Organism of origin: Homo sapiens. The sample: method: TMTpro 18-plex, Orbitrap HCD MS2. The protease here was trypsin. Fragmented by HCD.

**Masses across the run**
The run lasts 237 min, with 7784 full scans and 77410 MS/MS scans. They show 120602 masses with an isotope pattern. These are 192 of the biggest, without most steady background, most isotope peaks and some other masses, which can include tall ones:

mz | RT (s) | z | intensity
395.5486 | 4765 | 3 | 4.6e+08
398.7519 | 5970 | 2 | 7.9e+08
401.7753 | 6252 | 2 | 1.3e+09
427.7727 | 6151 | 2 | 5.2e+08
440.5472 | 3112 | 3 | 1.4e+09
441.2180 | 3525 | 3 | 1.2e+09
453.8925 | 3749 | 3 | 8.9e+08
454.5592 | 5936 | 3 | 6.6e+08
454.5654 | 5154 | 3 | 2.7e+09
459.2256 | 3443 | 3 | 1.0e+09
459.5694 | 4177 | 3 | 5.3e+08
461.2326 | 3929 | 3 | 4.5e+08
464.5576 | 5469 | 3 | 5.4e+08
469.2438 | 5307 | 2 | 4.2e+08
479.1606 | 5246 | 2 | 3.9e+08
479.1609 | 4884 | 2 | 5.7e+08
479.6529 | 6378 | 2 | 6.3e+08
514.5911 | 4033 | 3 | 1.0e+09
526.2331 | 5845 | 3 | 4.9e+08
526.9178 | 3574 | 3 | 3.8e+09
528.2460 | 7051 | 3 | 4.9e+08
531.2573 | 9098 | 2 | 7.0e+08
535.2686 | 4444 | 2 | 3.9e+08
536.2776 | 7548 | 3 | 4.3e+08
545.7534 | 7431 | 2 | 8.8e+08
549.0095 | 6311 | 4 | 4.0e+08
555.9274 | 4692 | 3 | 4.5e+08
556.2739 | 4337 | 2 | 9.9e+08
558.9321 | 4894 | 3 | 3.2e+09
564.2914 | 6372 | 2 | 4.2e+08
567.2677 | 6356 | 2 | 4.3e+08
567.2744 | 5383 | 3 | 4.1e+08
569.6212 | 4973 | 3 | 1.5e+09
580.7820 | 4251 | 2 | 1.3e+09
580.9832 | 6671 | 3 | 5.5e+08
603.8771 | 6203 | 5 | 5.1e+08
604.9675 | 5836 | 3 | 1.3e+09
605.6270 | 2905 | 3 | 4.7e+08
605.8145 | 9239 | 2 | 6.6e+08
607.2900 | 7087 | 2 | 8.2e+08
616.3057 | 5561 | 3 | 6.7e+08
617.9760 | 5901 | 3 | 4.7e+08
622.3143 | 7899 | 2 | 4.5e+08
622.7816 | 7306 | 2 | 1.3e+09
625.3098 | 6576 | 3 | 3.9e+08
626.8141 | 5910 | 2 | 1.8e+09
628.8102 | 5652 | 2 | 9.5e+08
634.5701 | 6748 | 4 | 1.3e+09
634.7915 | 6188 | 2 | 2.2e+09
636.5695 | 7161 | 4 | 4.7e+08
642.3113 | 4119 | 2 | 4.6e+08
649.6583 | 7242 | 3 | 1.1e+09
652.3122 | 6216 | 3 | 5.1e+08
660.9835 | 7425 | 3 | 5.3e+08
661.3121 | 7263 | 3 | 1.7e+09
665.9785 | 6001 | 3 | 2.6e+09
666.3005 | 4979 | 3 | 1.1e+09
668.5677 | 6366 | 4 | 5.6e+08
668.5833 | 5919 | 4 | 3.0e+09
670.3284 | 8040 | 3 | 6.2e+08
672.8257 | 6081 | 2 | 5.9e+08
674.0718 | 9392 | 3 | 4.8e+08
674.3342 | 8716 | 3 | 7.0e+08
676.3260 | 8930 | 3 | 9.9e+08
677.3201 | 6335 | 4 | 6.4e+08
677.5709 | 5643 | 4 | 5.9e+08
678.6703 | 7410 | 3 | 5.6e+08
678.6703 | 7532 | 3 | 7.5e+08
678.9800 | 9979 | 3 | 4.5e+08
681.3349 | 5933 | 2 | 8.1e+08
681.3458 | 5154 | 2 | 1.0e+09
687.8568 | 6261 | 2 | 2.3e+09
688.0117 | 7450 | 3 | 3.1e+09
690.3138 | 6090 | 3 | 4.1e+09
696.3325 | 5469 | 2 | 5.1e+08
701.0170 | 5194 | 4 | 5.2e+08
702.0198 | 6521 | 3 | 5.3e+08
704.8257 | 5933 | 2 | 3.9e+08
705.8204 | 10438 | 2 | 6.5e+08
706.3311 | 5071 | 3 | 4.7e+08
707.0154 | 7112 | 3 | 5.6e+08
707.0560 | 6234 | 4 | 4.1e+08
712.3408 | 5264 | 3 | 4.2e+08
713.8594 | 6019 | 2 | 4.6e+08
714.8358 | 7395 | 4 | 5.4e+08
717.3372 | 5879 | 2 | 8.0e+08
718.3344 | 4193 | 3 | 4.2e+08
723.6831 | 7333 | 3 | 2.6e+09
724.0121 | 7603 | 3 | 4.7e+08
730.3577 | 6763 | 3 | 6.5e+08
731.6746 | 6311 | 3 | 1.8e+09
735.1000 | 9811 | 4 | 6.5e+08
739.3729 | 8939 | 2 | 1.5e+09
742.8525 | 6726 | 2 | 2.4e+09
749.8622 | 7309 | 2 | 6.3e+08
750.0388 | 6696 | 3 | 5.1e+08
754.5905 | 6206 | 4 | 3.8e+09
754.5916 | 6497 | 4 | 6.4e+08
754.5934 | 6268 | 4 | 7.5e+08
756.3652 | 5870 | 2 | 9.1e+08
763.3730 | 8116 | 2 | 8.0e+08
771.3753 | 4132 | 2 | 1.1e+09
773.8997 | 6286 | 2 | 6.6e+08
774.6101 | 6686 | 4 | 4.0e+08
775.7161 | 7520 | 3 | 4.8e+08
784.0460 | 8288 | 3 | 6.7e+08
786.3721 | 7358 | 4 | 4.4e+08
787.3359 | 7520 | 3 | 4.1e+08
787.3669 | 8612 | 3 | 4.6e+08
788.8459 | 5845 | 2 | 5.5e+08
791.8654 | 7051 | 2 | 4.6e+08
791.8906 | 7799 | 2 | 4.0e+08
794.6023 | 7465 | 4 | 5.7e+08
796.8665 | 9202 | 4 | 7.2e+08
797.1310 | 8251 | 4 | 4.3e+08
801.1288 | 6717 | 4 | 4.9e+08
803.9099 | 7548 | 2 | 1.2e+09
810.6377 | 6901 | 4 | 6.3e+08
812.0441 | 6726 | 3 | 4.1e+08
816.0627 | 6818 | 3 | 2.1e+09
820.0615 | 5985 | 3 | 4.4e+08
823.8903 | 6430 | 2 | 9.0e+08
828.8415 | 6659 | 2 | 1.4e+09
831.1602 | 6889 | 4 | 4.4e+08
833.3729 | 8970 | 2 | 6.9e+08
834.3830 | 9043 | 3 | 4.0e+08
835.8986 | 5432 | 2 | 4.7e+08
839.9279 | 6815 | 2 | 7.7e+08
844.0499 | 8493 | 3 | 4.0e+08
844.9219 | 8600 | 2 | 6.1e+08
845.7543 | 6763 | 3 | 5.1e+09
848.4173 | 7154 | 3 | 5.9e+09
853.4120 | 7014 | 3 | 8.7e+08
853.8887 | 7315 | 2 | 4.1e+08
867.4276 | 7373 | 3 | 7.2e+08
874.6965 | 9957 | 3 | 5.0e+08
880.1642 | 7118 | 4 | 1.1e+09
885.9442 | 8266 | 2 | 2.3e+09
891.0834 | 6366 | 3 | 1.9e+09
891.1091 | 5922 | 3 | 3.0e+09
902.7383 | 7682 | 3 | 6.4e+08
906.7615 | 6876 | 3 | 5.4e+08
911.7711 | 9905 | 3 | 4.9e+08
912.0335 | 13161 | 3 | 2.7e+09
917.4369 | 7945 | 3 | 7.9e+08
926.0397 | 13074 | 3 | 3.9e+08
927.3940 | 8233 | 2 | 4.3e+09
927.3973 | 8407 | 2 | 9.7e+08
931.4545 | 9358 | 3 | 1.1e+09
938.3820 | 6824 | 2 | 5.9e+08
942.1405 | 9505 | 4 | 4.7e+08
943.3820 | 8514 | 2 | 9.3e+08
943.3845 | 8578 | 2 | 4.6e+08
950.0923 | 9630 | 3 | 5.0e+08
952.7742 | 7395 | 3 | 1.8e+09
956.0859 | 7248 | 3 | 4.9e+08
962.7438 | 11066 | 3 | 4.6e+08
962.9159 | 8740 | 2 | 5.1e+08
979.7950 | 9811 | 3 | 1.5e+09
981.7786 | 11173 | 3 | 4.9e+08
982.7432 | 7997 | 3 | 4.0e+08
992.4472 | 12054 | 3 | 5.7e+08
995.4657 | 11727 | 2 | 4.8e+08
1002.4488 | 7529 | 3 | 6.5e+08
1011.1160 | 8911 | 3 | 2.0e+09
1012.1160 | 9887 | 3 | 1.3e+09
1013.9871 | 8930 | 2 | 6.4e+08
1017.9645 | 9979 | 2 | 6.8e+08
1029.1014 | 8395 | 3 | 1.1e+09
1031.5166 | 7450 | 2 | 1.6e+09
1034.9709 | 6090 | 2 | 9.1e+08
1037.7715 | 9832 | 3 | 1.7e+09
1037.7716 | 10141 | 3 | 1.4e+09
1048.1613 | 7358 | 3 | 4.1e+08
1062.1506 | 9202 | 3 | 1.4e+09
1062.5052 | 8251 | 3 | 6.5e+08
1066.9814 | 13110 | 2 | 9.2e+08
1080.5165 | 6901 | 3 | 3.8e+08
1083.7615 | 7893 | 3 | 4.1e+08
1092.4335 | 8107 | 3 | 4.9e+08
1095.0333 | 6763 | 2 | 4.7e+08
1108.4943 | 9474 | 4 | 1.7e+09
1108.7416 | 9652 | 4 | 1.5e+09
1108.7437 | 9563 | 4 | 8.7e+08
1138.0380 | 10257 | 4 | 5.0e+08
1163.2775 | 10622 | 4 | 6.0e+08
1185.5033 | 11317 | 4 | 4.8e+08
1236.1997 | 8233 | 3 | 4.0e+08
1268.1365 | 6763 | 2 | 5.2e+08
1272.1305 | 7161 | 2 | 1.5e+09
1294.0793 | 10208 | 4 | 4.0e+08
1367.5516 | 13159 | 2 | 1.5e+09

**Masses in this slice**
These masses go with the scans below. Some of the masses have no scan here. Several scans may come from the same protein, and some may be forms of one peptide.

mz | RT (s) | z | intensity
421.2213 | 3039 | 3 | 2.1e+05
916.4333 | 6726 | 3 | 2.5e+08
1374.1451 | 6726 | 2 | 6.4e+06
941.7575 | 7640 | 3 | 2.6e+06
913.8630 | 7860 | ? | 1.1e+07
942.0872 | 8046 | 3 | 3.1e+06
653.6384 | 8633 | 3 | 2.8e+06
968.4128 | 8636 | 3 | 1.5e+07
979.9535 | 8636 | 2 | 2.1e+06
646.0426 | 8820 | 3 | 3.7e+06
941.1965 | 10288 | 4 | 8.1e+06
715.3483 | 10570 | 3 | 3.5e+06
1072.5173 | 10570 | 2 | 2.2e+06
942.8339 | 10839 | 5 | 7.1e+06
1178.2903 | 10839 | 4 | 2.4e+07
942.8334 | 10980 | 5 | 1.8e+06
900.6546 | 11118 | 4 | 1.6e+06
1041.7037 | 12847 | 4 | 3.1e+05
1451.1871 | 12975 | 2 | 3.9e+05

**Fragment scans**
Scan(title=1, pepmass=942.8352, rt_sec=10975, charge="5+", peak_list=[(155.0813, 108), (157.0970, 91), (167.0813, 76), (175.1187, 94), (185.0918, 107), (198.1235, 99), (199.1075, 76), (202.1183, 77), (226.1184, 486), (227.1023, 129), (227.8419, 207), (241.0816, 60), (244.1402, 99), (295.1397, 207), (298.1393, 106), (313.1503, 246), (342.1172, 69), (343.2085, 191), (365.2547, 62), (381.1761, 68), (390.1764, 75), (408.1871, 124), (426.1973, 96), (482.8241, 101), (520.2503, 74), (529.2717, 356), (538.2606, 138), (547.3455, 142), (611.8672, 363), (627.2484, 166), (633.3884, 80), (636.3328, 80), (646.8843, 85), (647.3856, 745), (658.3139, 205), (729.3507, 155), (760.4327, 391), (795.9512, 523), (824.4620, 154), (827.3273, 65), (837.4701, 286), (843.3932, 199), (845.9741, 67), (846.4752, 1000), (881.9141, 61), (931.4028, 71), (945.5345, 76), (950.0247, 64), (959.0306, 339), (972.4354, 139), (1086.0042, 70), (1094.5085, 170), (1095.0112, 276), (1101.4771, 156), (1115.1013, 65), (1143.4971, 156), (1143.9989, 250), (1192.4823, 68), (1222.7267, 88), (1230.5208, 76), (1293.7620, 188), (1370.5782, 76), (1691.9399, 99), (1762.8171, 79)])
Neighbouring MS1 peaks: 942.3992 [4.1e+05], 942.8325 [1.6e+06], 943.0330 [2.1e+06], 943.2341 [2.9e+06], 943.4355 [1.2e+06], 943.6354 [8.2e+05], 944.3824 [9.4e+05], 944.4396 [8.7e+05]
First choice: [+304.2071]-NK[+304.2071]IEEAPEATPQPSQPGPSS[+79.9663]PISLS[+79.9663]AEEENAEGEVS[+79.9663]R [outside chance, 25%]; else [+304.2071]-NK[+304.2071]IEEAPEATPQPSQPGPSS[+79.9663]PIS[+79.9663]LSAEEENAEGEVS[+79.9663]R [outside chance, 25%]; else [+304.2071]-NK[+304.2071]IEEAPEATPQPSQPGPS[+79.9663]S[+79.9663]PISLSAEEENAEGEVS[+79.9663]R [outside chance, 20%]; else [+304.2071]-NK[+304.2071]IEEAPEATPQPSQPGPSSPIS[+79.9663]LS[+79.9663]AEEENAEGEVS[+79.9663]R [outside chance, 5%]
Source protein: SWI/SNF-related matrix-associated actin-dependent regulator of chromatin subfamily A containing DEAD/H box 1 (SMARCAD1, Q9H4L7), if the peptide is right
Fragment ions (top candidate): 155.0813 = internal PG; 157.0970 = internal PS-CO; 167.0813 = internal PS-H2O; 175.1187 = y1; 185.0918 = internal PS; 198.1235 = internal PQ-CO; 199.1075 = internal TP; 226.1184 = internal PQ; 227.1023 = internal PE; 244.1402 = y2-H3PO4; 295.1397 = internal QPS-H2O; 298.1393 = internal EAP; 313.1503 = internal QPS; 342.1172 = y2; 343.2085 = y3-H3PO4; 482.8241 = b3^2+; 529.2717 = y5-H3PO4; 538.2606 = internal PQPSQ; 547.3455 = b4^2+; 611.8672 = b5^2+; 627.2484 = y5; 647.3856 = b6^2+; 658.3139 = y6-H3PO4; 729.3507 = y7-H3PO4; 760.4327 = b8^2+; 795.9512 = b9^2+; 827.3273 = y7; 837.4701 = b10-H2O^2+; 843.3932 = y8-H3PO4; 846.4752 = b10^2+; 950.0247 = b12-H2O^2+; 959.0306 = b12^2+; 972.4354 = y9-H3PO4; 1101.4771 = y10-H3PO4; 1115.1013 = b15^2+; 1192.4823 = y22-H3PO4^2+; 1222.7267 = b5; 1230.5208 = y11-H3PO4; 1293.7620 = b6; 1691.9399 = b10

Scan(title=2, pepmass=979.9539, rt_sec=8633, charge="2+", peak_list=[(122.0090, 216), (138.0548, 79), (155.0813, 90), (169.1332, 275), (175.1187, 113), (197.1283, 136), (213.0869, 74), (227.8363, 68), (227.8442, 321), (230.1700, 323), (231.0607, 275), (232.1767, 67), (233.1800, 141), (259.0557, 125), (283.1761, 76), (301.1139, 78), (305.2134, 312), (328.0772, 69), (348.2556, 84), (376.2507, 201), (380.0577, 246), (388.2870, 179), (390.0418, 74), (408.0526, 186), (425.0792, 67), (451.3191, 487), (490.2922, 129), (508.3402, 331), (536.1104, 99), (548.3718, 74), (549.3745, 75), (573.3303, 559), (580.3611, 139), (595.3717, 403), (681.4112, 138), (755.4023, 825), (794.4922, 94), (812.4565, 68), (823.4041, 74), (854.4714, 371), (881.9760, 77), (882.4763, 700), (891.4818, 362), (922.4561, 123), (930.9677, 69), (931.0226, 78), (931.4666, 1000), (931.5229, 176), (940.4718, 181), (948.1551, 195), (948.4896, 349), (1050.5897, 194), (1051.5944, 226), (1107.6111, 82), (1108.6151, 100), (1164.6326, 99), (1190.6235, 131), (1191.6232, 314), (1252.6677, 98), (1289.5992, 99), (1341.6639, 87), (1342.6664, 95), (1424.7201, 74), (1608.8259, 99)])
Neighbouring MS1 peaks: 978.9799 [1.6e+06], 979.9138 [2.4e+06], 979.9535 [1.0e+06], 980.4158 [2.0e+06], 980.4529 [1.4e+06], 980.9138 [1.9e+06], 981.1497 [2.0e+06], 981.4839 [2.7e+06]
First choice: [+304.2071]-ANT[+79.9663]PDS[+79.9663]DITEK[+304.2071] [secure, 99%]
Source protein: SWI/SNF-related matrix-associated actin-dependent regulator of chromatin subfamily A containing DEAD/H box 1 (SMARCAD1, Q9H4L7)
Fragment ions: 305.2134 = intact tag; 348.2556 = a1; 376.2507 = b1; 451.3191 = y1; 490.2922 = b2; 573.3303 = b3-H3PO4; 580.3611 = y2; 681.4112 = y3; 794.4922 = y4; 930.9677 = prec-H3PO4^2+; 1190.6235 = y8-H3PO4

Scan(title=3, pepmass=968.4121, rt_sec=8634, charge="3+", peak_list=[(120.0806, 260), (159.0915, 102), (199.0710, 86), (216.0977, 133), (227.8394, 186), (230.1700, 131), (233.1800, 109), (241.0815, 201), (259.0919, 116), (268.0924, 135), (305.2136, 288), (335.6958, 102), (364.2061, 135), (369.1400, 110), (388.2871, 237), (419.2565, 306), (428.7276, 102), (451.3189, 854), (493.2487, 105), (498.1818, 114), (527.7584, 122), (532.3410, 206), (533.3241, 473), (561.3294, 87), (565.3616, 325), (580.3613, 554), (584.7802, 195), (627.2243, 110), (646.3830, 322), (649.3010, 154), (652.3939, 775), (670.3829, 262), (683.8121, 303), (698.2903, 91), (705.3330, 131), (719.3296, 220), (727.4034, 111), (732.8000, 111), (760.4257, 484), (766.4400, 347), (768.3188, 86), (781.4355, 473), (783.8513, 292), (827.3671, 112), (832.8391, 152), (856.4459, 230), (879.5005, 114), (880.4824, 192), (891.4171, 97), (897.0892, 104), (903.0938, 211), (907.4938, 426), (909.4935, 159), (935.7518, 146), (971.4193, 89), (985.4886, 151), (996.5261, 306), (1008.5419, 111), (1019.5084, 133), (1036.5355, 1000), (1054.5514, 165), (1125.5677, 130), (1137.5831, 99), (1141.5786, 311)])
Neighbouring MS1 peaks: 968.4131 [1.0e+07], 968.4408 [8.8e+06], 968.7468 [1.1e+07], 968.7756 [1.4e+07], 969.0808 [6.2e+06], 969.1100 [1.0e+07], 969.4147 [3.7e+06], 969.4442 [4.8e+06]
First choice: [+304.2071]-LDHGEES[+79.9663]NES[+79.9663]AESSSNWEK[+304.2071] [secure, 99%]
Source protein: SWI/SNF-related matrix-associated actin-dependent regulator of chromatin subfamily A containing DEAD/H box 1 (SMARCAD1, Q9H4L7)
Fragment ions: 159.0915 = imm W; 241.0815 = internal EE-H2O; 259.0919 = internal EE; 305.2136 = intact tag; 335.6958 = b3^2+; 364.2061 = b4^2+; 428.7276 = b5^2+; 451.3189 = y1; 493.2487 = b6^2+; 527.7584 = b7-H3PO4^2+; 533.3241 = b2; 580.3613 = y2; 584.7802 = b8-H3PO4^2+; 649.3010 = b9-H3PO4^2+; 670.3829 = b3; 698.2903 = b9^2+; 727.4034 = b4; 732.8000 = b10-H3PO4^2+; 766.4400 = y3; 768.3188 = b11-H3PO4^2+; 832.8391 = b12-H3PO4^2+; 856.4459 = b5; 880.4824 = y4; 935.7518 = prec-H3PO4^3+; 985.4886 = b6; 1036.5355 = y6-H2O; 1054.5514 = y6; 1141.5786 = y7

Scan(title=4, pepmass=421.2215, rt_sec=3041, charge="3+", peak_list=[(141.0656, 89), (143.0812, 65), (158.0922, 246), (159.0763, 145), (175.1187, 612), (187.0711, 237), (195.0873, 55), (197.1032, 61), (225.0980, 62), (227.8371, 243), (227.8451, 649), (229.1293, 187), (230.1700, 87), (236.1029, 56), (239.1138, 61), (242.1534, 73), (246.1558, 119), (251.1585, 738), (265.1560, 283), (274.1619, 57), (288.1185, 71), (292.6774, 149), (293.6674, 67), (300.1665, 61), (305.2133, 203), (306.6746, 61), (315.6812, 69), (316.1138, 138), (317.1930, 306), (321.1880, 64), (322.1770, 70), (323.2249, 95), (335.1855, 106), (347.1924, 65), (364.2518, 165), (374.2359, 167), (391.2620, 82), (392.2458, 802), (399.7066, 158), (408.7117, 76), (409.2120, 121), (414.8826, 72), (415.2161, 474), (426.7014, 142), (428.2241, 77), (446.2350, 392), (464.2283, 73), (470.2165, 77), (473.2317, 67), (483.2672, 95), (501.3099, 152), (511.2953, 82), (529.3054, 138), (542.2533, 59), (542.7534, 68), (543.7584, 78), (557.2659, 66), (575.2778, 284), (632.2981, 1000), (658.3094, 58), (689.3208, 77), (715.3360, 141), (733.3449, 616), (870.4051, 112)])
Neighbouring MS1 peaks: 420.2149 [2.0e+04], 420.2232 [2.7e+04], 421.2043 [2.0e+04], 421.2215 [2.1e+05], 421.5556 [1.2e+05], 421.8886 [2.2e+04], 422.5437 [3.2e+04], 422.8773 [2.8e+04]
First choice: [+304.2071]-SHTGEEAAR [secure, 99%]
Source protein: Copine-2 (CPNE2, Q96FN4)
Fragment ions: 141.0656 = internal TG-H2O; 143.0812 = internal AA; 158.0922 = y1-NH3; 159.0763 = internal TG; 175.1187 = y1; 187.0711 = internal GE; 229.1293 = y2-NH3; 239.1138 = internal HT; 246.1558 = y2; 265.1560 = b2^2+; 288.1185 = internal TGE; 300.1665 = y3-NH3; 305.2133 = intact tag; 306.6746 = b3-H2O^2+; 315.6812 = b3^2+; 316.1138 = internal GEE; 317.1930 = y3; 335.1855 = b4-H2O^2+; 364.2518 = a1; 392.2458 = b1; 399.7066 = b5-H2O^2+; 408.7117 = b5^2+; 415.2161 = prec-H2O^3+; 426.7014 = y8-H2O^2+; 428.2241 = y4-H2O; 446.2350 = y4; 464.2283 = b6-H2O^2+; 473.2317 = b6^2+; 501.3099 = a2; 511.2953 = b2-H2O; 529.3054 = b2; 557.2659 = y5-H2O; 575.2778 = y5; 632.2981 = y6; 715.3360 = y7-H2O; 733.3449 = y7; 870.4051 = y8

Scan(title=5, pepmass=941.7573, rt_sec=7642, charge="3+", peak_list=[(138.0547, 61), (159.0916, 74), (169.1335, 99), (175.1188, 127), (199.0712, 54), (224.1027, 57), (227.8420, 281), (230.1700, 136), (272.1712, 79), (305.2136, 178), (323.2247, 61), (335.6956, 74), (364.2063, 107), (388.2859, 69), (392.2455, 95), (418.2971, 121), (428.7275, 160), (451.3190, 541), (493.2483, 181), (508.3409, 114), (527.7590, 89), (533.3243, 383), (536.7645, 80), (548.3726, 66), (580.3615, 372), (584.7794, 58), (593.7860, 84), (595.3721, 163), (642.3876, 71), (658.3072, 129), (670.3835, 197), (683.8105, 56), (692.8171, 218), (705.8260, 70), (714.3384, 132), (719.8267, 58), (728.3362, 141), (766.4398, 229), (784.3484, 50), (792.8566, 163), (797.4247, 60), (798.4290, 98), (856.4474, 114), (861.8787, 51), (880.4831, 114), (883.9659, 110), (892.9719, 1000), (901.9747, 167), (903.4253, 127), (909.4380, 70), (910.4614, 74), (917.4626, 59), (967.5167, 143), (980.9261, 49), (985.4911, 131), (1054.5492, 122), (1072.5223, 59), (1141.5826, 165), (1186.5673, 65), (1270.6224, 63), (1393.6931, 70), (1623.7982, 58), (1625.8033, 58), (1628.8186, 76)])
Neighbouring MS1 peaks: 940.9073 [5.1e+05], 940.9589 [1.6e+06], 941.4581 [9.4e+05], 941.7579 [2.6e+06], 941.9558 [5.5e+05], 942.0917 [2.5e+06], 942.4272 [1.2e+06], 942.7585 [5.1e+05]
Against scan 3, the neutral mass is about 79.96 Da lighter. Recurring here: scan 3's b6, b6^2+, y1, y2, y3, y4, y6 and y7. Moved by the same mass, divided by the ion's charge: scan 3's b9^2+ to 658.3072.
First choice: [+304.2071]-LDHGEESNES[+79.9663]AESSSNWEK[+304.2071] [secure, 99%]
Source protein: SWI/SNF-related matrix-associated actin-dependent regulator of chromatin subfamily A containing DEAD/H box 1 (SMARCAD1, Q9H4L7)
Fragment ions: 159.0916 = imm W; 305.2136 = intact tag; 335.6956 = b3^2+; 364.2063 = b4^2+; 418.2971 = b1; 428.7275 = b5^2+; 451.3190 = y1; 493.2483 = b6^2+; 527.7590 = b7-H2O^2+; 533.3243 = b2; 536.7645 = b7^2+; 580.3615 = y2; 584.7794 = b8-H2O^2+; 593.7860 = b8^2+; 642.3876 = a3; 658.3072 = b9^2+; 670.3835 = b3; 692.8171 = b10-H3PO4^2+; 728.3362 = b11-H3PO4^2+; 766.4398 = y3; 792.8566 = b12-H3PO4^2+; 856.4474 = b5; 880.4831 = y4; 967.5167 = y5; 985.4911 = b6; 1054.5492 = y6; 1072.5223 = b7; 1141.5826 = y7; 1186.5673 = b8; 1270.6224 = y8

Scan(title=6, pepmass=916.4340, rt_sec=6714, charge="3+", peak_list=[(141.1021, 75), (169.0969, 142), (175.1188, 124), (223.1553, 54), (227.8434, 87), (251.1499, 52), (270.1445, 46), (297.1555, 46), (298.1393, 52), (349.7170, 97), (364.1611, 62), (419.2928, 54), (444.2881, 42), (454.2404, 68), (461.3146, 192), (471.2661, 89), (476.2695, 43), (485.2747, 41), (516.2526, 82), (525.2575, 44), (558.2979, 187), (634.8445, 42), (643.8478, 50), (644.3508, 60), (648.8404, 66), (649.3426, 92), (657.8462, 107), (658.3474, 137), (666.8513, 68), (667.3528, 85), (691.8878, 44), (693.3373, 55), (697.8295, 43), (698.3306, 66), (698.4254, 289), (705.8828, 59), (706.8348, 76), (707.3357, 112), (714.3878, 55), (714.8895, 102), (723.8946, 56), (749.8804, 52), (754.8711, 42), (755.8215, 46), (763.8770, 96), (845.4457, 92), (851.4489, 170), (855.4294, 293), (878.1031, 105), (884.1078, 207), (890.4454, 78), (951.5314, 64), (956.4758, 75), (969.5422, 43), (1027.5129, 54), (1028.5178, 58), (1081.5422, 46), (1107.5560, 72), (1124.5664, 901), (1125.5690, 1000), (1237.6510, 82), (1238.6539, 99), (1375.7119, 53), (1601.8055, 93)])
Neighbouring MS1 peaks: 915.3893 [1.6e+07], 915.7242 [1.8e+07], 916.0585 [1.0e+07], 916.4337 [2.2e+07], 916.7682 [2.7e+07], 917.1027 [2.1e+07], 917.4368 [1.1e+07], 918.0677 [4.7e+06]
First choice: [+304.2071]-RPAS[+79.9663]PSS[+79.9663]PEHLPATPAESPAQR [favoured, 70%]; else [+304.2071]-RPAS[+79.9663]PS[+79.9663]SPEHLPATPAESPAQR [outside chance, 25%]
Source protein: Sin3 histone deacetylase corepressor complex component SDS3 (SUDS3, Q9H7L9)
Fragment ions (top candidate): 175.1188 = y1; 270.1445 = internal PAT; 297.1555 = internal PAQ; 298.1393 = internal PAE; 349.7170 = b4-H3PO4^2+; 364.1611 = internal PEH; 454.2404 = y4-NH3; 461.3146 = b1; 471.2661 = y4; 525.2575 = b7-H3PO4^2+; 558.2979 = y5; 698.4254 = b4-H3PO4; 706.8348 = b10-H3PO4^2+; 707.3357 = b10-H3PO4^2+ isotope; 755.8215 = b10^2+; 855.4294 = y8; 956.4758 = y9; 1027.5129 = y10; 1028.5178 = y10 isotope; 1124.5664 = y11; 1125.5690 = y11 isotope; 1237.6510 = y12; 1238.6539 = y12 isotope

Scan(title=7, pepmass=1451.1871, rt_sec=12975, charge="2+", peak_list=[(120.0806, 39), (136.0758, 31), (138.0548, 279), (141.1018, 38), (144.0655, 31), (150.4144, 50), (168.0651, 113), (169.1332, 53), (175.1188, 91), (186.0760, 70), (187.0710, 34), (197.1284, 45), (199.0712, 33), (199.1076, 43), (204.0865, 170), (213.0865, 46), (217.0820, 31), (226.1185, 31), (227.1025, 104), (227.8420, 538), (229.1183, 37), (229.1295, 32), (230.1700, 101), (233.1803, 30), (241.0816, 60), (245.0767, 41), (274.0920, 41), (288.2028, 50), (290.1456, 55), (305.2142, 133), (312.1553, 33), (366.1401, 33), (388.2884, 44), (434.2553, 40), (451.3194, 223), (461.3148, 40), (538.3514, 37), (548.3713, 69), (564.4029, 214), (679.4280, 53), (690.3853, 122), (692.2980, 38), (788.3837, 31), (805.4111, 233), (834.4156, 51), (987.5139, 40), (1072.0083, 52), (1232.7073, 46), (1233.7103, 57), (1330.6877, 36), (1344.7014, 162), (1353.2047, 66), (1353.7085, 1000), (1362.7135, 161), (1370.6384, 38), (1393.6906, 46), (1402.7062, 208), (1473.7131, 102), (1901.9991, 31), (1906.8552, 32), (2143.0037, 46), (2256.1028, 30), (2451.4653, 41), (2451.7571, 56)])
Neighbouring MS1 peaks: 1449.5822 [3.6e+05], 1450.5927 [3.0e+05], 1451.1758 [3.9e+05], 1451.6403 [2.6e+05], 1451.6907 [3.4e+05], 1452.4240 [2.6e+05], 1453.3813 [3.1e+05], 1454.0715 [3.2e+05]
First choice: [+304.2071]-RNDDIS[+79.9663]ELEDLS[+79.9663]ELEDLK[+304.2071] [probable, 90%]
Source protein: SWI/SNF-related matrix-associated actin-dependent regulator of chromatin subfamily A containing DEAD/H box 1 (SMARCAD1, Q9H4L7)
Fragment ions: 305.2142 = intact tag; 451.3194 = y1; 461.3148 = b1; 564.4029 = y2; 679.4280 = y3; 690.3853 = b3; 788.3837 = b4-NH3; 805.4111 = b4; 987.5139 = b6-H3PO4; 1232.7073 = y8-H3PO4; 1233.7103 = y8-H3PO4 isotope; 1330.6877 = y8; 1473.7131 = b10-H3PO4

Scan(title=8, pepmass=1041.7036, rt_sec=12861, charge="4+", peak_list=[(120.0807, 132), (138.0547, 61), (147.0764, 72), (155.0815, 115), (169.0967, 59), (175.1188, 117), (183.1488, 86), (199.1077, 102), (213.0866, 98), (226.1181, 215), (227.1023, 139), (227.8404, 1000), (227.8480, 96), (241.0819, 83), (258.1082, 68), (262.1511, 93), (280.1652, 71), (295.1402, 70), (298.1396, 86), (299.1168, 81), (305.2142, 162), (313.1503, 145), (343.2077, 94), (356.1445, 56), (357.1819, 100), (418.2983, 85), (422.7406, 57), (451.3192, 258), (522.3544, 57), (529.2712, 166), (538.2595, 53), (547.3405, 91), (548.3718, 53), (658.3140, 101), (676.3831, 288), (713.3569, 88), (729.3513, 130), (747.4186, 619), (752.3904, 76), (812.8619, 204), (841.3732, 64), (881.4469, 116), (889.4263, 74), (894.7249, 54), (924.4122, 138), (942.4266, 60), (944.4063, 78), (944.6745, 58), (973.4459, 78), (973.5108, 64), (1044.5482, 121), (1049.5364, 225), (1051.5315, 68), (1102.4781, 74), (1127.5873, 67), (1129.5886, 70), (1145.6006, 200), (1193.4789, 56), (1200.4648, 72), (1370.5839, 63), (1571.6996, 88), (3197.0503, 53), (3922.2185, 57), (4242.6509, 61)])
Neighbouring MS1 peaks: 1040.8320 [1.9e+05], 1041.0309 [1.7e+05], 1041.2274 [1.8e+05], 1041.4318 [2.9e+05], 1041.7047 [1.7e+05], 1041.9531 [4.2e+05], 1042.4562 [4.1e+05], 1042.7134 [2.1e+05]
First choice: [+304.2071]-IEEAPEATPQPS[+79.9663]QPGPSS[+79.9663]PISLSAEEENAEGEVS[+79.9663]R [outside chance, 20%]; else [+304.2071]-IEEAPEATPQPSQPGPSS[+79.9663]PISLS[+79.9663]AEEENAEGEVS[+79.9663]R [outside chance, 10%]; else [+304.2071]-IEEAPEATPQPSQPGPSS[+79.9663]PIS[+79.9663]LSAEEENAEGEVS[+79.9663]R [outside chance, 10%]; else [+304.2071]-IEEAPEATPQPSQPGPS[+79.9663]S[+79.9663]PISLSAEEENAEGEVS[+79.9663]R [outside chance, 10%]
Source protein: SWI/SNF-related matrix-associated actin-dependent regulator of chromatin subfamily A containing DEAD/H box 1 (SMARCAD1, Q9H4L7), if the peptide is right
Fragment ions (top candidate): 175.1188 = y1; 258.1082 = internal AEG; 298.1396 = internal EAP; 305.2142 = intact tag; 343.2077 = y3-H3PO4; 418.2983 = b1; 529.2712 = y5-H3PO4; 547.3405 = b2; 658.3140 = y6-H3PO4; 676.3831 = b3; 729.3513 = y7-H3PO4; 747.4186 = b4; 973.5108 = b6; 1044.5482 = b7; 1127.5873 = b8-H2O; 1145.6006 = b8

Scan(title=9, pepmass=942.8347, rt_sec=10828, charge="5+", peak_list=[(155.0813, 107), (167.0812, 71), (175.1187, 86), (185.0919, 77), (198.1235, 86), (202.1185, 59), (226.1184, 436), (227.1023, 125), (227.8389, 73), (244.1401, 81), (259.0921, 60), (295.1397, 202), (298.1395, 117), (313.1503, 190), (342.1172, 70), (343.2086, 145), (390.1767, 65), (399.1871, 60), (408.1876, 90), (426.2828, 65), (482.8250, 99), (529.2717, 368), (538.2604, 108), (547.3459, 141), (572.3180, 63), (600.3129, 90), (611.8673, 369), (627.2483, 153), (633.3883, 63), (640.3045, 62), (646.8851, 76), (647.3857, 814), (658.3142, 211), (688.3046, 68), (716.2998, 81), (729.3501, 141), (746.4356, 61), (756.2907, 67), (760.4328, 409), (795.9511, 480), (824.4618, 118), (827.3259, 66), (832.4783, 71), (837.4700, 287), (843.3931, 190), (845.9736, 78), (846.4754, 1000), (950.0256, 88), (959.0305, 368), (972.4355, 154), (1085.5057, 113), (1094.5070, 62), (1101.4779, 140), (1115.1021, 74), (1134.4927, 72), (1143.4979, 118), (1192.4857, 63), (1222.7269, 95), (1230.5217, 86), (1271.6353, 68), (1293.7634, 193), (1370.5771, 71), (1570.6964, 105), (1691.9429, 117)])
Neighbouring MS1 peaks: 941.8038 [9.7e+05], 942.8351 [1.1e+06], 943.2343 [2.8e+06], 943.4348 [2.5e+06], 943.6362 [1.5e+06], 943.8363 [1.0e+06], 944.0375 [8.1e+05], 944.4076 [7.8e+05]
First choice: [+304.2071]-NK[+304.2071]IEEAPEATPQPSQPGPSS[+79.9663]PISLS[+79.9663]AEEENAEGEVS[+79.9663]R [outside chance, 25%]; else [+304.2071]-NK[+304.2071]IEEAPEATPQPSQPGPSS[+79.9663]PIS[+79.9663]LSAEEENAEGEVS[+79.9663]R [outside chance, 25%]; else [+304.2071]-NK[+304.2071]IEEAPEATPQPSQPGPS[+79.9663]S[+79.9663]PISLSAEEENAEGEVS[+79.9663]R [outside chance, 20%]; else [+304.2071]-NK[+304.2071]IEEAPEATPQPSQPGPSSPIS[+79.9663]LS[+79.9663]AEEENAEGEVS[+79.9663]R [outside chance, 5%]
Source protein: SWI/SNF-related matrix-associated actin-dependent regulator of chromatin subfamily A containing DEAD/H box 1 (SMARCAD1, Q9H4L7), if the peptide is right
Fragment ions (top candidate): 155.0813 = internal PG; 167.0812 = internal PS-H2O; 175.1187 = y1; 185.0919 = internal PS; 198.1235 = internal PQ-CO; 226.1184 = internal PQ; 227.1023 = internal PE; 244.1401 = y2-H3PO4; 259.0921 = internal EE; 295.1397 = internal QPS-H2O; 298.1395 = internal EAP; 313.1503 = internal QPS; 342.1172 = y2; 343.2086 = y3-H3PO4; 399.1871 = internal PEAT; 426.2828 = b2^2+; 482.8250 = b3^2+; 529.2717 = y5-H3PO4; 538.2604 = internal PQPSQ; 547.3459 = b4^2+; 611.8673 = b5^2+; 627.2483 = y5; 647.3857 = b6^2+; 658.3142 = y6-H3PO4; 729.3501 = y7-H3PO4; 756.2907 = y6; 760.4328 = b8^2+; 795.9511 = b9^2+; 827.3259 = y7; 837.4700 = b10-H2O^2+; 843.3931 = y8-H3PO4; 846.4754 = b10^2+; 950.0256 = b12-H2O^2+; 959.0305 = b12^2+; 972.4355 = y9-H3PO4; 1101.4779 = y10-H3PO4; 1115.1021 = b15^2+; 1192.4857 = y22-H3PO4^2+; 1222.7269 = b5; 1230.5217 = y11-H3PO4; 1293.7634 = b6; 1691.9429 = b10

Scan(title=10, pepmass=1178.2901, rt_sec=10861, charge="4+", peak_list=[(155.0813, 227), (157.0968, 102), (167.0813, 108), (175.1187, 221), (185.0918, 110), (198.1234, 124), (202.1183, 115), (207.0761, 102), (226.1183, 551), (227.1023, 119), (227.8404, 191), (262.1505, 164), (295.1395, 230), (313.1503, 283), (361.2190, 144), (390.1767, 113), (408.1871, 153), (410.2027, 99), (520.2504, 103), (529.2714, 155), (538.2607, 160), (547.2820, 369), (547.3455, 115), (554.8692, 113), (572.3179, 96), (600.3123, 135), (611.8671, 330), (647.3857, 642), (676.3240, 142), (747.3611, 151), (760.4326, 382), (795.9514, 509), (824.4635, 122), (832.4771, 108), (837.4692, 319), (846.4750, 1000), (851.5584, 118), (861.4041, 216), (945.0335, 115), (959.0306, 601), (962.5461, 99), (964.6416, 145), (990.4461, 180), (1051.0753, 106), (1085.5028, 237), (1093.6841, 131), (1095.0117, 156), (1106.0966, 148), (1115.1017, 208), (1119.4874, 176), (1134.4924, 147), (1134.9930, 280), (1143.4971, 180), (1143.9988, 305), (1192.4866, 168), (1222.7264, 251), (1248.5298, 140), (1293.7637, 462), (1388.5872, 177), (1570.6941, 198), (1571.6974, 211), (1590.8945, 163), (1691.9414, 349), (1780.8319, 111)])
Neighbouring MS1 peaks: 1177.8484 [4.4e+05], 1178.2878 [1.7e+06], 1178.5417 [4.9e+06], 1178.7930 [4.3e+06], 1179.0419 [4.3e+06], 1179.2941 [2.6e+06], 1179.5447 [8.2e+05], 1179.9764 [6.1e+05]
First choice: [+304.2071]-NK[+304.2071]IEEAPEATPQPSQPGPS[+79.9663]S[+79.9663]PISLS[+79.9663]AEEENAEGEVSR [uncertain, 45%]; else [+304.2071]-NK[+304.2071]IEEAPEATPQPSQPGPSS[+79.9663]PIS[+79.9663]LS[+79.9663]AEEENAEGEVSR [outside chance, 35%]; else [+304.2071]-NK[+304.2071]IEEAPEATPQPSQPGPS[+79.9663]SPIS[+79.9663]LS[+79.9663]AEEENAEGEVSR [outside chance, 10%]
Source protein: SWI/SNF-related matrix-associated actin-dependent regulator of chromatin subfamily A containing DEAD/H box 1 (SMARCAD1, Q9H4L7)
Fragment ions (top candidate): 155.0813 = internal PG; 157.0968 = internal PS-CO; 167.0813 = internal PS-H2O; 175.1187 = y1; 185.0918 = internal PS; 198.1234 = internal PQ-CO; 226.1183 = internal PQ; 227.1023 = internal PE; 262.1505 = y2; 295.1395 = internal QPS-H2O; 313.1503 = internal QPS; 361.2190 = y3; 410.2027 = internal PQPS; 529.2714 = y5-H2O; 538.2607 = internal PQPSQ; 547.2820 = y5; 547.3455 = b4^2+; 611.8671 = b5^2+; 647.3857 = b6^2+; 676.3240 = y6; 747.3611 = y7; 760.4326 = b8^2+; 795.9514 = b9^2+; 837.4692 = b10-H2O^2+; 846.4750 = b10^2+; 851.5584 = b2; 861.4041 = y8; 959.0306 = b12^2+; 964.6416 = b3; 990.4461 = y9; 1051.0753 = b14^2+; 1093.6841 = b4; 1106.0966 = b15-H2O^2+; 1115.1017 = b15^2+; 1119.4874 = y10; 1192.4866 = y22-H3PO4^2+; 1222.7264 = b5; 1248.5298 = y11; 1293.7637 = b6; 1388.5872 = y13-H3PO4; 1590.8945 = b9; 1691.9414 = b10

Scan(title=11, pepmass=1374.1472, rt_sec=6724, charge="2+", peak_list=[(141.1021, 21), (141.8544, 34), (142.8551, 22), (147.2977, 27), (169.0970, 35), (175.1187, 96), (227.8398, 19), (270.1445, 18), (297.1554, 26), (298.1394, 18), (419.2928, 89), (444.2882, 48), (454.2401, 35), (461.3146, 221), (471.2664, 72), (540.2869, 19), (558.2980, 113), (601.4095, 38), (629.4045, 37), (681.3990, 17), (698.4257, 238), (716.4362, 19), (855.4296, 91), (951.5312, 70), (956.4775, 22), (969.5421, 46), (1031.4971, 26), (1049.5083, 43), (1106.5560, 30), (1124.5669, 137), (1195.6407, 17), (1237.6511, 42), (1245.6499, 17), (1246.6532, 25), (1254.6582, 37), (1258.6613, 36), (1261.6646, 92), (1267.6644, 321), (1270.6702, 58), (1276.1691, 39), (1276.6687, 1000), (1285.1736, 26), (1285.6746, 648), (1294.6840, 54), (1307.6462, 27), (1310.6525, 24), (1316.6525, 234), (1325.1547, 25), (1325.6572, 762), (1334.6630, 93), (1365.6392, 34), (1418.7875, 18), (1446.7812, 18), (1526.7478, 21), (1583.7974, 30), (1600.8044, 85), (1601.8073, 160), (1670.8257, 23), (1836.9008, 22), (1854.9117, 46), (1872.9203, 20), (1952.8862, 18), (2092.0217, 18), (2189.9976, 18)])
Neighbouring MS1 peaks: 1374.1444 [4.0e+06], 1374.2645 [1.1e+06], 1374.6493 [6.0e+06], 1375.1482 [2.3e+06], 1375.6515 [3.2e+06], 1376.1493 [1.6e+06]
First choice: [+304.2071]-RPASPS[+79.9663]S[+79.9663]PEHLPATPAESPAQR [favoured, 65%]; else [+304.2071]-RPAS[+79.9663]PSS[+79.9663]PEHLPATPAESPAQR [outside chance, 25%]; else [+304.2071]-RPAS[+79.9663]PS[+79.9663]SPEHLPATPAESPAQR [outside chance, 5%]
Source protein: Sin3 histone deacetylase corepressor complex component SDS3 (SUDS3, Q9H7L9)
Fragment ions (top candidate): 175.1187 = y1; 270.1445 = internal PAT; 297.1554 = internal PAQ; 298.1394 = internal PAE; 454.2401 = y4-NH3; 461.3146 = b1; 471.2664 = y4; 540.2869 = y5-H2O; 558.2980 = y5; 601.4095 = a3; 629.4045 = b3; 698.4257 = b4-H2O; 716.4362 = b4; 855.4296 = y8; 956.4775 = y9; 1049.5083 = b7-H3PO4; 1106.5560 = y11-H2O; 1124.5669 = y11; 1237.6511 = y12; 1325.1547 = prec-H3PO4^2+; 1365.6392 = prec-NH3^2+; 1600.8044 = y15; 1601.8073 = y15 isotope; 2092.0217 = b17-H3PO4; 2189.9976 = b17

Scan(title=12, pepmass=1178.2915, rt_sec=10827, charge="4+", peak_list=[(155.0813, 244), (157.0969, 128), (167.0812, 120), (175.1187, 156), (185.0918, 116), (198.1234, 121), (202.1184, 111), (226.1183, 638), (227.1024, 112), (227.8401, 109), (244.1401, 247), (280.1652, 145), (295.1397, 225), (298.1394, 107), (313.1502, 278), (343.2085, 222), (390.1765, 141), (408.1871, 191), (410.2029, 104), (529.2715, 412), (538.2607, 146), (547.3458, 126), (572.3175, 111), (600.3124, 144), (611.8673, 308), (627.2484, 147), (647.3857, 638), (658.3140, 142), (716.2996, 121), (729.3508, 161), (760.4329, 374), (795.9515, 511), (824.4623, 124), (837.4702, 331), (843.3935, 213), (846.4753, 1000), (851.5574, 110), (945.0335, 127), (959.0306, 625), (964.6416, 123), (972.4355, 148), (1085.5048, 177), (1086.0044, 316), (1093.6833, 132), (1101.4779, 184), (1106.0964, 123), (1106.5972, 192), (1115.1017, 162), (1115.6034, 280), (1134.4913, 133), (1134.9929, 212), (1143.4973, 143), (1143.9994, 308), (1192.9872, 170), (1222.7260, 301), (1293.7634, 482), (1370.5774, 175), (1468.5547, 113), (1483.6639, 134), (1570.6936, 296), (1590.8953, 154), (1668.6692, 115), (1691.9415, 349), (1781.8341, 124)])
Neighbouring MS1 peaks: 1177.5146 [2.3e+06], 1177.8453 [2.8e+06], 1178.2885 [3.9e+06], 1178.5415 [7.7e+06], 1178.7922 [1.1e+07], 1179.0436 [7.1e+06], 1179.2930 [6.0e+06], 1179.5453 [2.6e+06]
First choice: [+304.2071]-NK[+304.2071]IEEAPEATPQPSQPGPSS[+79.9663]PISLS[+79.9663]AEEENAEGEVS[+79.9663]R [uncertain, 60%]; else [+304.2071]-NK[+304.2071]IEEAPEATPQPSQPGPS[+79.9663]SPISLS[+79.9663]AEEENAEGEVS[+79.9663]R [outside chance, 15%]; else [+304.2071]-NK[+304.2071]IEEAPEATPQPSQPGPSS[+79.9663]PIS[+79.9663]LSAEEENAEGEVS[+79.9663]R [outside chance, 10%]; else [+304.2071]-NK[+304.2071]IEEAPEATPQPS[+79.9663]QPGPSSPISLS[+79.9663]AEEENAEGEVS[+79.9663]R [outside chance, 5%]
Source protein: SWI/SNF-related matrix-associated actin-dependent regulator of chromatin subfamily A containing DEAD/H box 1 (SMARCAD1, Q9H4L7)
Fragment ions (top candidate): 155.0813 = internal PG; 157.0969 = internal PS-CO; 167.0812 = internal PS-H2O; 175.1187 = y1; 185.0918 = internal PS; 198.1234 = internal PQ-CO; 226.1183 = internal PQ; 227.1024 = internal PE; 244.1401 = y2-H3PO4; 295.1397 = internal QPS-H2O; 298.1394 = internal EAP; 313.1502 = internal QPS; 343.2085 = y3-H3PO4; 410.2029 = internal PQPS; 529.2715 = y5-H3PO4; 538.2607 = internal PQPSQ; 547.3458 = b4^2+; 611.8673 = b5^2+; 627.2484 = y5; 647.3857 = b6^2+; 658.3140 = y6-H3PO4; 729.3508 = y7-H3PO4; 760.4329 = b8^2+; 795.9515 = b9^2+; 837.4702 = b10-H2O^2+; 843.3935 = y8-H3PO4; 846.4753 = b10^2+; 851.5574 = b2; 959.0306 = b12^2+; 964.6416 = b3; 972.4355 = y9-H3PO4; 1093.6833 = b4; 1101.4779 = y10-H3PO4; 1106.0964 = b15-H2O^2+; 1106.5972 = b15-NH3^2+; 1115.1017 = b15^2+; 1115.6034 = b15^2+ isotope; 1222.7260 = b5; 1293.7634 = b6; 1468.5547 = y13-H3PO4; 1590.8953 = b9; 1668.6692 = y15-H3PO4; 1691.9415 = b10

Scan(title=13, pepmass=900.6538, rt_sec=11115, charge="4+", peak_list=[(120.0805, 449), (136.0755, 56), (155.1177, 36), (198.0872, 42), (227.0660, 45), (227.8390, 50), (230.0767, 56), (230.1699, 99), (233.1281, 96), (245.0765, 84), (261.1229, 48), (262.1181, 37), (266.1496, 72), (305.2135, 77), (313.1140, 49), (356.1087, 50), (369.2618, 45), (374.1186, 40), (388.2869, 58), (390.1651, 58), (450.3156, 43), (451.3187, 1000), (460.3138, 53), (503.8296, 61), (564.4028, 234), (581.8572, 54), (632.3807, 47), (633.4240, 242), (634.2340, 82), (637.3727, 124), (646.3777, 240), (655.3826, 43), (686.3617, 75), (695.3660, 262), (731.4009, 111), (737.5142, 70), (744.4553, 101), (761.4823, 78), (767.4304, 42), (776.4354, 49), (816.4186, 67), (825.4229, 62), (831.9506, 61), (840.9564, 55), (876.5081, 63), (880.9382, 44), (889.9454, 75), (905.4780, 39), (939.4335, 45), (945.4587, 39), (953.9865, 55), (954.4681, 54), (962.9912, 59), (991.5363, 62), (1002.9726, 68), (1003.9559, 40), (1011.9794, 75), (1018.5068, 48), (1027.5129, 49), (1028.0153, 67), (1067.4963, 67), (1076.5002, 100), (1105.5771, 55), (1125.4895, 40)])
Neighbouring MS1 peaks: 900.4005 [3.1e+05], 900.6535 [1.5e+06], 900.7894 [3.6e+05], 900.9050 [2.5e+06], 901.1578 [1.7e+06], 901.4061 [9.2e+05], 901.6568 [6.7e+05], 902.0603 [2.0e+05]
First choice: [+304.2071]-K[+304.2071]LS[+79.9663]SSS[+79.9663]EPYEEDEFNDDQS[+79.9663]IK[+304.2071] [uncertain, 50%]; else [+304.2071]-K[+304.2071]LS[+79.9663]SS[+79.9663]SEPYEEDEFNDDQS[+79.9663]IK[+304.2071] [outside chance, 30%]; else [+304.2071]-K[+304.2071]LSS[+79.9663]SS[+79.9663]EPYEEDEFNDDQS[+79.9663]IK[+304.2071] [outside chance, 5%]
Source protein: SWI/SNF-related matrix-associated actin-dependent regulator of chromatin subfamily A containing DEAD/H box 1 (SMARCAD1, Q9H4L7)
Fragment ions (top candidate): 120.0805 = imm F; 136.0755 = imm Y; 227.0660 = internal ED-H2O; 230.0767 = internal ND; 233.1281 = internal PY-CO; 245.0765 = internal ED; 261.1229 = internal PY; 262.1181 = internal FN; 305.2135 = intact tag; 356.1087 = internal EED-H2O; 369.2618 = b1^2+; 374.1186 = internal EED; 390.1651 = internal EPY; 451.3187 = y1; 460.3138 = b3-H3PO4^2+; 503.8296 = b4-H3PO4^2+; 564.4028 = y2; 633.4240 = y3-H3PO4; 634.2340 = internal PYEED; 695.3660 = b7-H3PO4^2+; 731.4009 = y3; 737.5142 = b1; 761.4823 = y4-H3PO4; 825.4229 = b9-H3PO4^2+; 876.5081 = y5-H3PO4; 889.9454 = b10-H3PO4^2+; 954.4681 = b11-H3PO4^2+; 991.5363 = y6-H3PO4; 1011.9794 = b12-H3PO4^2+; 1076.5002 = b13-H3PO4^2+; 1105.5771 = y7-H3PO4; 1125.4895 = b13^2+

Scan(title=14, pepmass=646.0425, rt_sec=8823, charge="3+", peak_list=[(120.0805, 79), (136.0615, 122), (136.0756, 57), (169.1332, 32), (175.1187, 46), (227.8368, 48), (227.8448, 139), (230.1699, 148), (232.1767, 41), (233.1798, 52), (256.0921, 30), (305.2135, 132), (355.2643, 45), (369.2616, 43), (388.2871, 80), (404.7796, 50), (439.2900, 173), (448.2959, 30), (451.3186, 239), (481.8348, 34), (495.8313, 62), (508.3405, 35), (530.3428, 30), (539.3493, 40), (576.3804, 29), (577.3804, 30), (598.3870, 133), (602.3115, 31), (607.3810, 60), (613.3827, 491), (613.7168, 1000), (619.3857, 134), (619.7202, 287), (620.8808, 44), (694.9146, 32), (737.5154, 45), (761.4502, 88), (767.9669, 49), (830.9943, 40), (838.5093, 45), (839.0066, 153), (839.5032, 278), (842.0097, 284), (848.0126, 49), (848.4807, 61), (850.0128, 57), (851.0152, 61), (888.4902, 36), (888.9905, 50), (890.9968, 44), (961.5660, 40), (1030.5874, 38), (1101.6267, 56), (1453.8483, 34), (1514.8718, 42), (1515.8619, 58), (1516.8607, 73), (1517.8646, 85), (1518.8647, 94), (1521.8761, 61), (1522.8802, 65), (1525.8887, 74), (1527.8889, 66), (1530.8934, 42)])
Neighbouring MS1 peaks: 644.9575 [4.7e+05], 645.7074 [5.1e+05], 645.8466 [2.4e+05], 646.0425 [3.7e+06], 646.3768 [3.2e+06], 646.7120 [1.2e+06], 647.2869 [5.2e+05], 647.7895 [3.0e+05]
First choice: [+304.2071]-K[+304.2071]AS[+79.9663]ISYFK[+304.2071] [secure, 99%]
Source protein: SWI/SNF-related matrix-associated actin-dependent regulator of chromatin subfamily A containing DEAD/H box 1 (SMARCAD1, Q9H4L7)
Fragment ions: 120.0805 = imm F; 136.0756 = imm Y; 305.2135 = intact tag; 369.2616 = b1^2+; 404.7796 = b2^2+; 439.2900 = b3-H3PO4^2+; 451.3186 = y1; 495.8313 = b4-H3PO4^2+; 539.3493 = b5-H3PO4^2+; 598.3870 = y2; 613.3827 = prec-H3PO4^3+; 613.7168 = prec-H3PO4^3+ isotope; 620.8808 = b6-H3PO4^2+; 737.5154 = b1; 761.4502 = y3; 848.4807 = y4; 961.5660 = y5; 1030.5874 = y6-H3PO4; 1101.6267 = y7-H3PO4

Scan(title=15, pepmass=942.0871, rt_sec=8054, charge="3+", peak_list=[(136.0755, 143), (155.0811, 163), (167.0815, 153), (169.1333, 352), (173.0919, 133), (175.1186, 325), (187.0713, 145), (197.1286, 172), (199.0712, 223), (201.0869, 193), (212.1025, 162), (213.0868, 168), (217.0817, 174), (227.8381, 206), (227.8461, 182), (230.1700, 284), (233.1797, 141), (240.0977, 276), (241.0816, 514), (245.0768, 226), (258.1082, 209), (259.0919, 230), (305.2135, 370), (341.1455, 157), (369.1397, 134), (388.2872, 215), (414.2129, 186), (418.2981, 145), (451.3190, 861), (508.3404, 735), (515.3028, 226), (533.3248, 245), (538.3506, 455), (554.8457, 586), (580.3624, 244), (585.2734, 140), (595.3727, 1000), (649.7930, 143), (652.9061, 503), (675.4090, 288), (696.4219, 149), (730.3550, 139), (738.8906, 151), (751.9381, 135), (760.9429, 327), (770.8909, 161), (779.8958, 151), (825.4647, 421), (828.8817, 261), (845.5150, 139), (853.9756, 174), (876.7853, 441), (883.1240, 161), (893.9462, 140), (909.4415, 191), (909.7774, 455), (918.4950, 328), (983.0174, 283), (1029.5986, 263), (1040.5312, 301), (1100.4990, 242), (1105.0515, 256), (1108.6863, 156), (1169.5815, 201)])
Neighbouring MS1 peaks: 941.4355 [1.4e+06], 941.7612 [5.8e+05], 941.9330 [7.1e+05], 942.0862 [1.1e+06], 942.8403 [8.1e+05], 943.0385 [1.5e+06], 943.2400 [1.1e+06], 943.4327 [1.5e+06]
First choice: none found

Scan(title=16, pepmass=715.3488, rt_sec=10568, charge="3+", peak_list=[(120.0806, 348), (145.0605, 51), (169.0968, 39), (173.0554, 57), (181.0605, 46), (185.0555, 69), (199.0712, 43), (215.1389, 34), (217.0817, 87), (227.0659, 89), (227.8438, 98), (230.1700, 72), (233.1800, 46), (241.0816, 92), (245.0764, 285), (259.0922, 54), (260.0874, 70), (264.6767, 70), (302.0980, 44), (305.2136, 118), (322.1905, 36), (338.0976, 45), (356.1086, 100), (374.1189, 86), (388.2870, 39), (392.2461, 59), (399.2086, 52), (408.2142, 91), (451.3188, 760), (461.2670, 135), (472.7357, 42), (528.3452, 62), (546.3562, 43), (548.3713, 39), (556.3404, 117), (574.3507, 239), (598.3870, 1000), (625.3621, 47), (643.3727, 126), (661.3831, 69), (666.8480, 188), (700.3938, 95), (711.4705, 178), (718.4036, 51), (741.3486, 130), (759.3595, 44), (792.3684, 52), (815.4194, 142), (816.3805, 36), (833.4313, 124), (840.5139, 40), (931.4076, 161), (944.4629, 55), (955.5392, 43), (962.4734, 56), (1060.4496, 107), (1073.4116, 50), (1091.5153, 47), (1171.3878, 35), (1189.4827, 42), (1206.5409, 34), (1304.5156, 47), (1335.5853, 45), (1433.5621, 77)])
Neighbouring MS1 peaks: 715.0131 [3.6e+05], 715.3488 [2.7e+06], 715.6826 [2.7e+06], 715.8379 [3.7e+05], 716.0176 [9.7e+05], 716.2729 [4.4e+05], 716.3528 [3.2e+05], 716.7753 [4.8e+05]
First choice: [+304.2071]-SS[+79.9663]LSGDEEDELFK[+304.2071] [secure, 98%]
Source protein: FK506-binding protein 15 (FKBP15, Q5T1M5)
Fragment ions: 120.0806 = imm F; 145.0605 = internal SG; 173.0554 = internal GD; 217.0817 = internal DE-CO; 227.0659 = internal DE-H2O; 241.0816 = internal EE-H2O; 245.0764 = internal DE; 259.0922 = internal EE; 260.0874 = internal SGD; 302.0980 = internal GDE; 305.2136 = intact tag; 356.1086 = internal DEE-H2O; 374.1189 = internal DEE; 392.2461 = b1; 451.3188 = y1; 461.2670 = b2-H3PO4; 574.3507 = b3-H3PO4; 598.3870 = y2; 661.3831 = b4-H3PO4; 711.4705 = y3; 718.4036 = b5-H3PO4; 741.3486 = b4-H2O; 759.3595 = b4; 816.3805 = b5; 833.4313 = b6-H3PO4; 840.5139 = y4; 931.4076 = b6; 955.5392 = y5; 962.4734 = b7-H3PO4; 1060.4496 = b7; 1091.5153 = b8-H3PO4; 1189.4827 = b8; 1206.5409 = b9-H3PO4; 1304.5156 = b9; 1335.5853 = b10-H3PO4; 1433.5621 = b10

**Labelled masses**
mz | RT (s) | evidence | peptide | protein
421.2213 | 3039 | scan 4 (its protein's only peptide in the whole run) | [+304.2071]-SHTGEEAAR | CPNE2 (rests on one peptide)
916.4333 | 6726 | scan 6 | [+304.2071]-RPAS[+79.9663]PSS[+79.9663]PEHLPATPAESPAQR (site uncertain) | SUDS3
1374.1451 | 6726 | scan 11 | [+304.2071]-RPASPS[+79.9663]S[+79.9663]PEHLPATPAESPAQR (site uncertain) | SUDS3
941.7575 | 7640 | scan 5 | [+304.2071]-LDHGEESNES[+79.9663]AESSSNWEK[+304.2071] | SMARCAD1
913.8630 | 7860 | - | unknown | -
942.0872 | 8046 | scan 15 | unknown | -
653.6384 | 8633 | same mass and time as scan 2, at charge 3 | [+304.2071]-ANT[+79.9663]PDS[+79.9663]DITEK[+304.2071] | SMARCAD1
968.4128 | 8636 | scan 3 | [+304.2071]-LDHGEES[+79.9663]NES[+79.9663]AESSSNWEK[+304.2071] | SMARCAD1
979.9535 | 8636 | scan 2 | [+304.2071]-ANT[+79.9663]PDS[+79.9663]DITEK[+304.2071] | SMARCAD1
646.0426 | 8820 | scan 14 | [+304.2071]-K[+304.2071]AS[+79.9663]ISYFK[+304.2071] | SMARCAD1
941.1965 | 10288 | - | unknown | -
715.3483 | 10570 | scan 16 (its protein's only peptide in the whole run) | [+304.2071]-SS[+79.9663]LSGDEEDELFK[+304.2071] | FKBP15 (rests on one peptide)
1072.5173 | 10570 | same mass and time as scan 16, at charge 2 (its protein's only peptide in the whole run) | [+304.2071]-SS[+79.9663]LSGDEEDELFK[+304.2071] | FKBP15 (rests on one peptide)
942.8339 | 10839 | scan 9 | [+304.2071]-NK[+304.2071]IEEAPEATPQPSQPGPSS[+79.9663]PISLS[+79.9663]AEEENAEGEVS[+79.9663]R (only a guess) | SMARCAD1, if the peptide is right
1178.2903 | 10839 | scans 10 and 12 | [+304.2071]-NK[+304.2071]IEEAPEATPQPSQPGPSS[+79.9663]PISLS[+79.9663]AEEENAEGEVS[+79.9663]R (site uncertain) | SMARCAD1
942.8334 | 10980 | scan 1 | [+304.2071]-NK[+304.2071]IEEAPEATPQPSQPGPSS[+79.9663]PISLS[+79.9663]AEEENAEGEVS[+79.9663]R (only a guess) | SMARCAD1, if the peptide is right
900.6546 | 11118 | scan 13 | [+304.2071]-K[+304.2071]LS[+79.9663]SSS[+79.9663]EPYEEDEFNDDQS[+79.9663]IK[+304.2071] (site uncertain) | SMARCAD1
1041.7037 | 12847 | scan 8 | [+304.2071]-IEEAPEATPQPS[+79.9663]QPGPSS[+79.9663]PISLSAEEENAEGEVS[+79.9663]R (only a guess) | SMARCAD1, if the peptide is right
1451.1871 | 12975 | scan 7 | [+304.2071]-RNDDIS[+79.9663]ELEDLS[+79.9663]ELEDLK[+304.2071] | SMARCAD1

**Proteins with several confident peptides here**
- Scans 2, 3, 5, 7, 10, 12, 13 and 14: 6 peptides of SWI/SNF-related matrix-associated actin-dependent regulator of chromatin subfamily A containing DEAD/H box 1 (SMARCAD1, Q9H4L7). These scans cover residues 15-62, 77-84, 141-158, 209-229 and 233-251 of its 1026 residues. Scans 1, 8 and 9 may belong here too.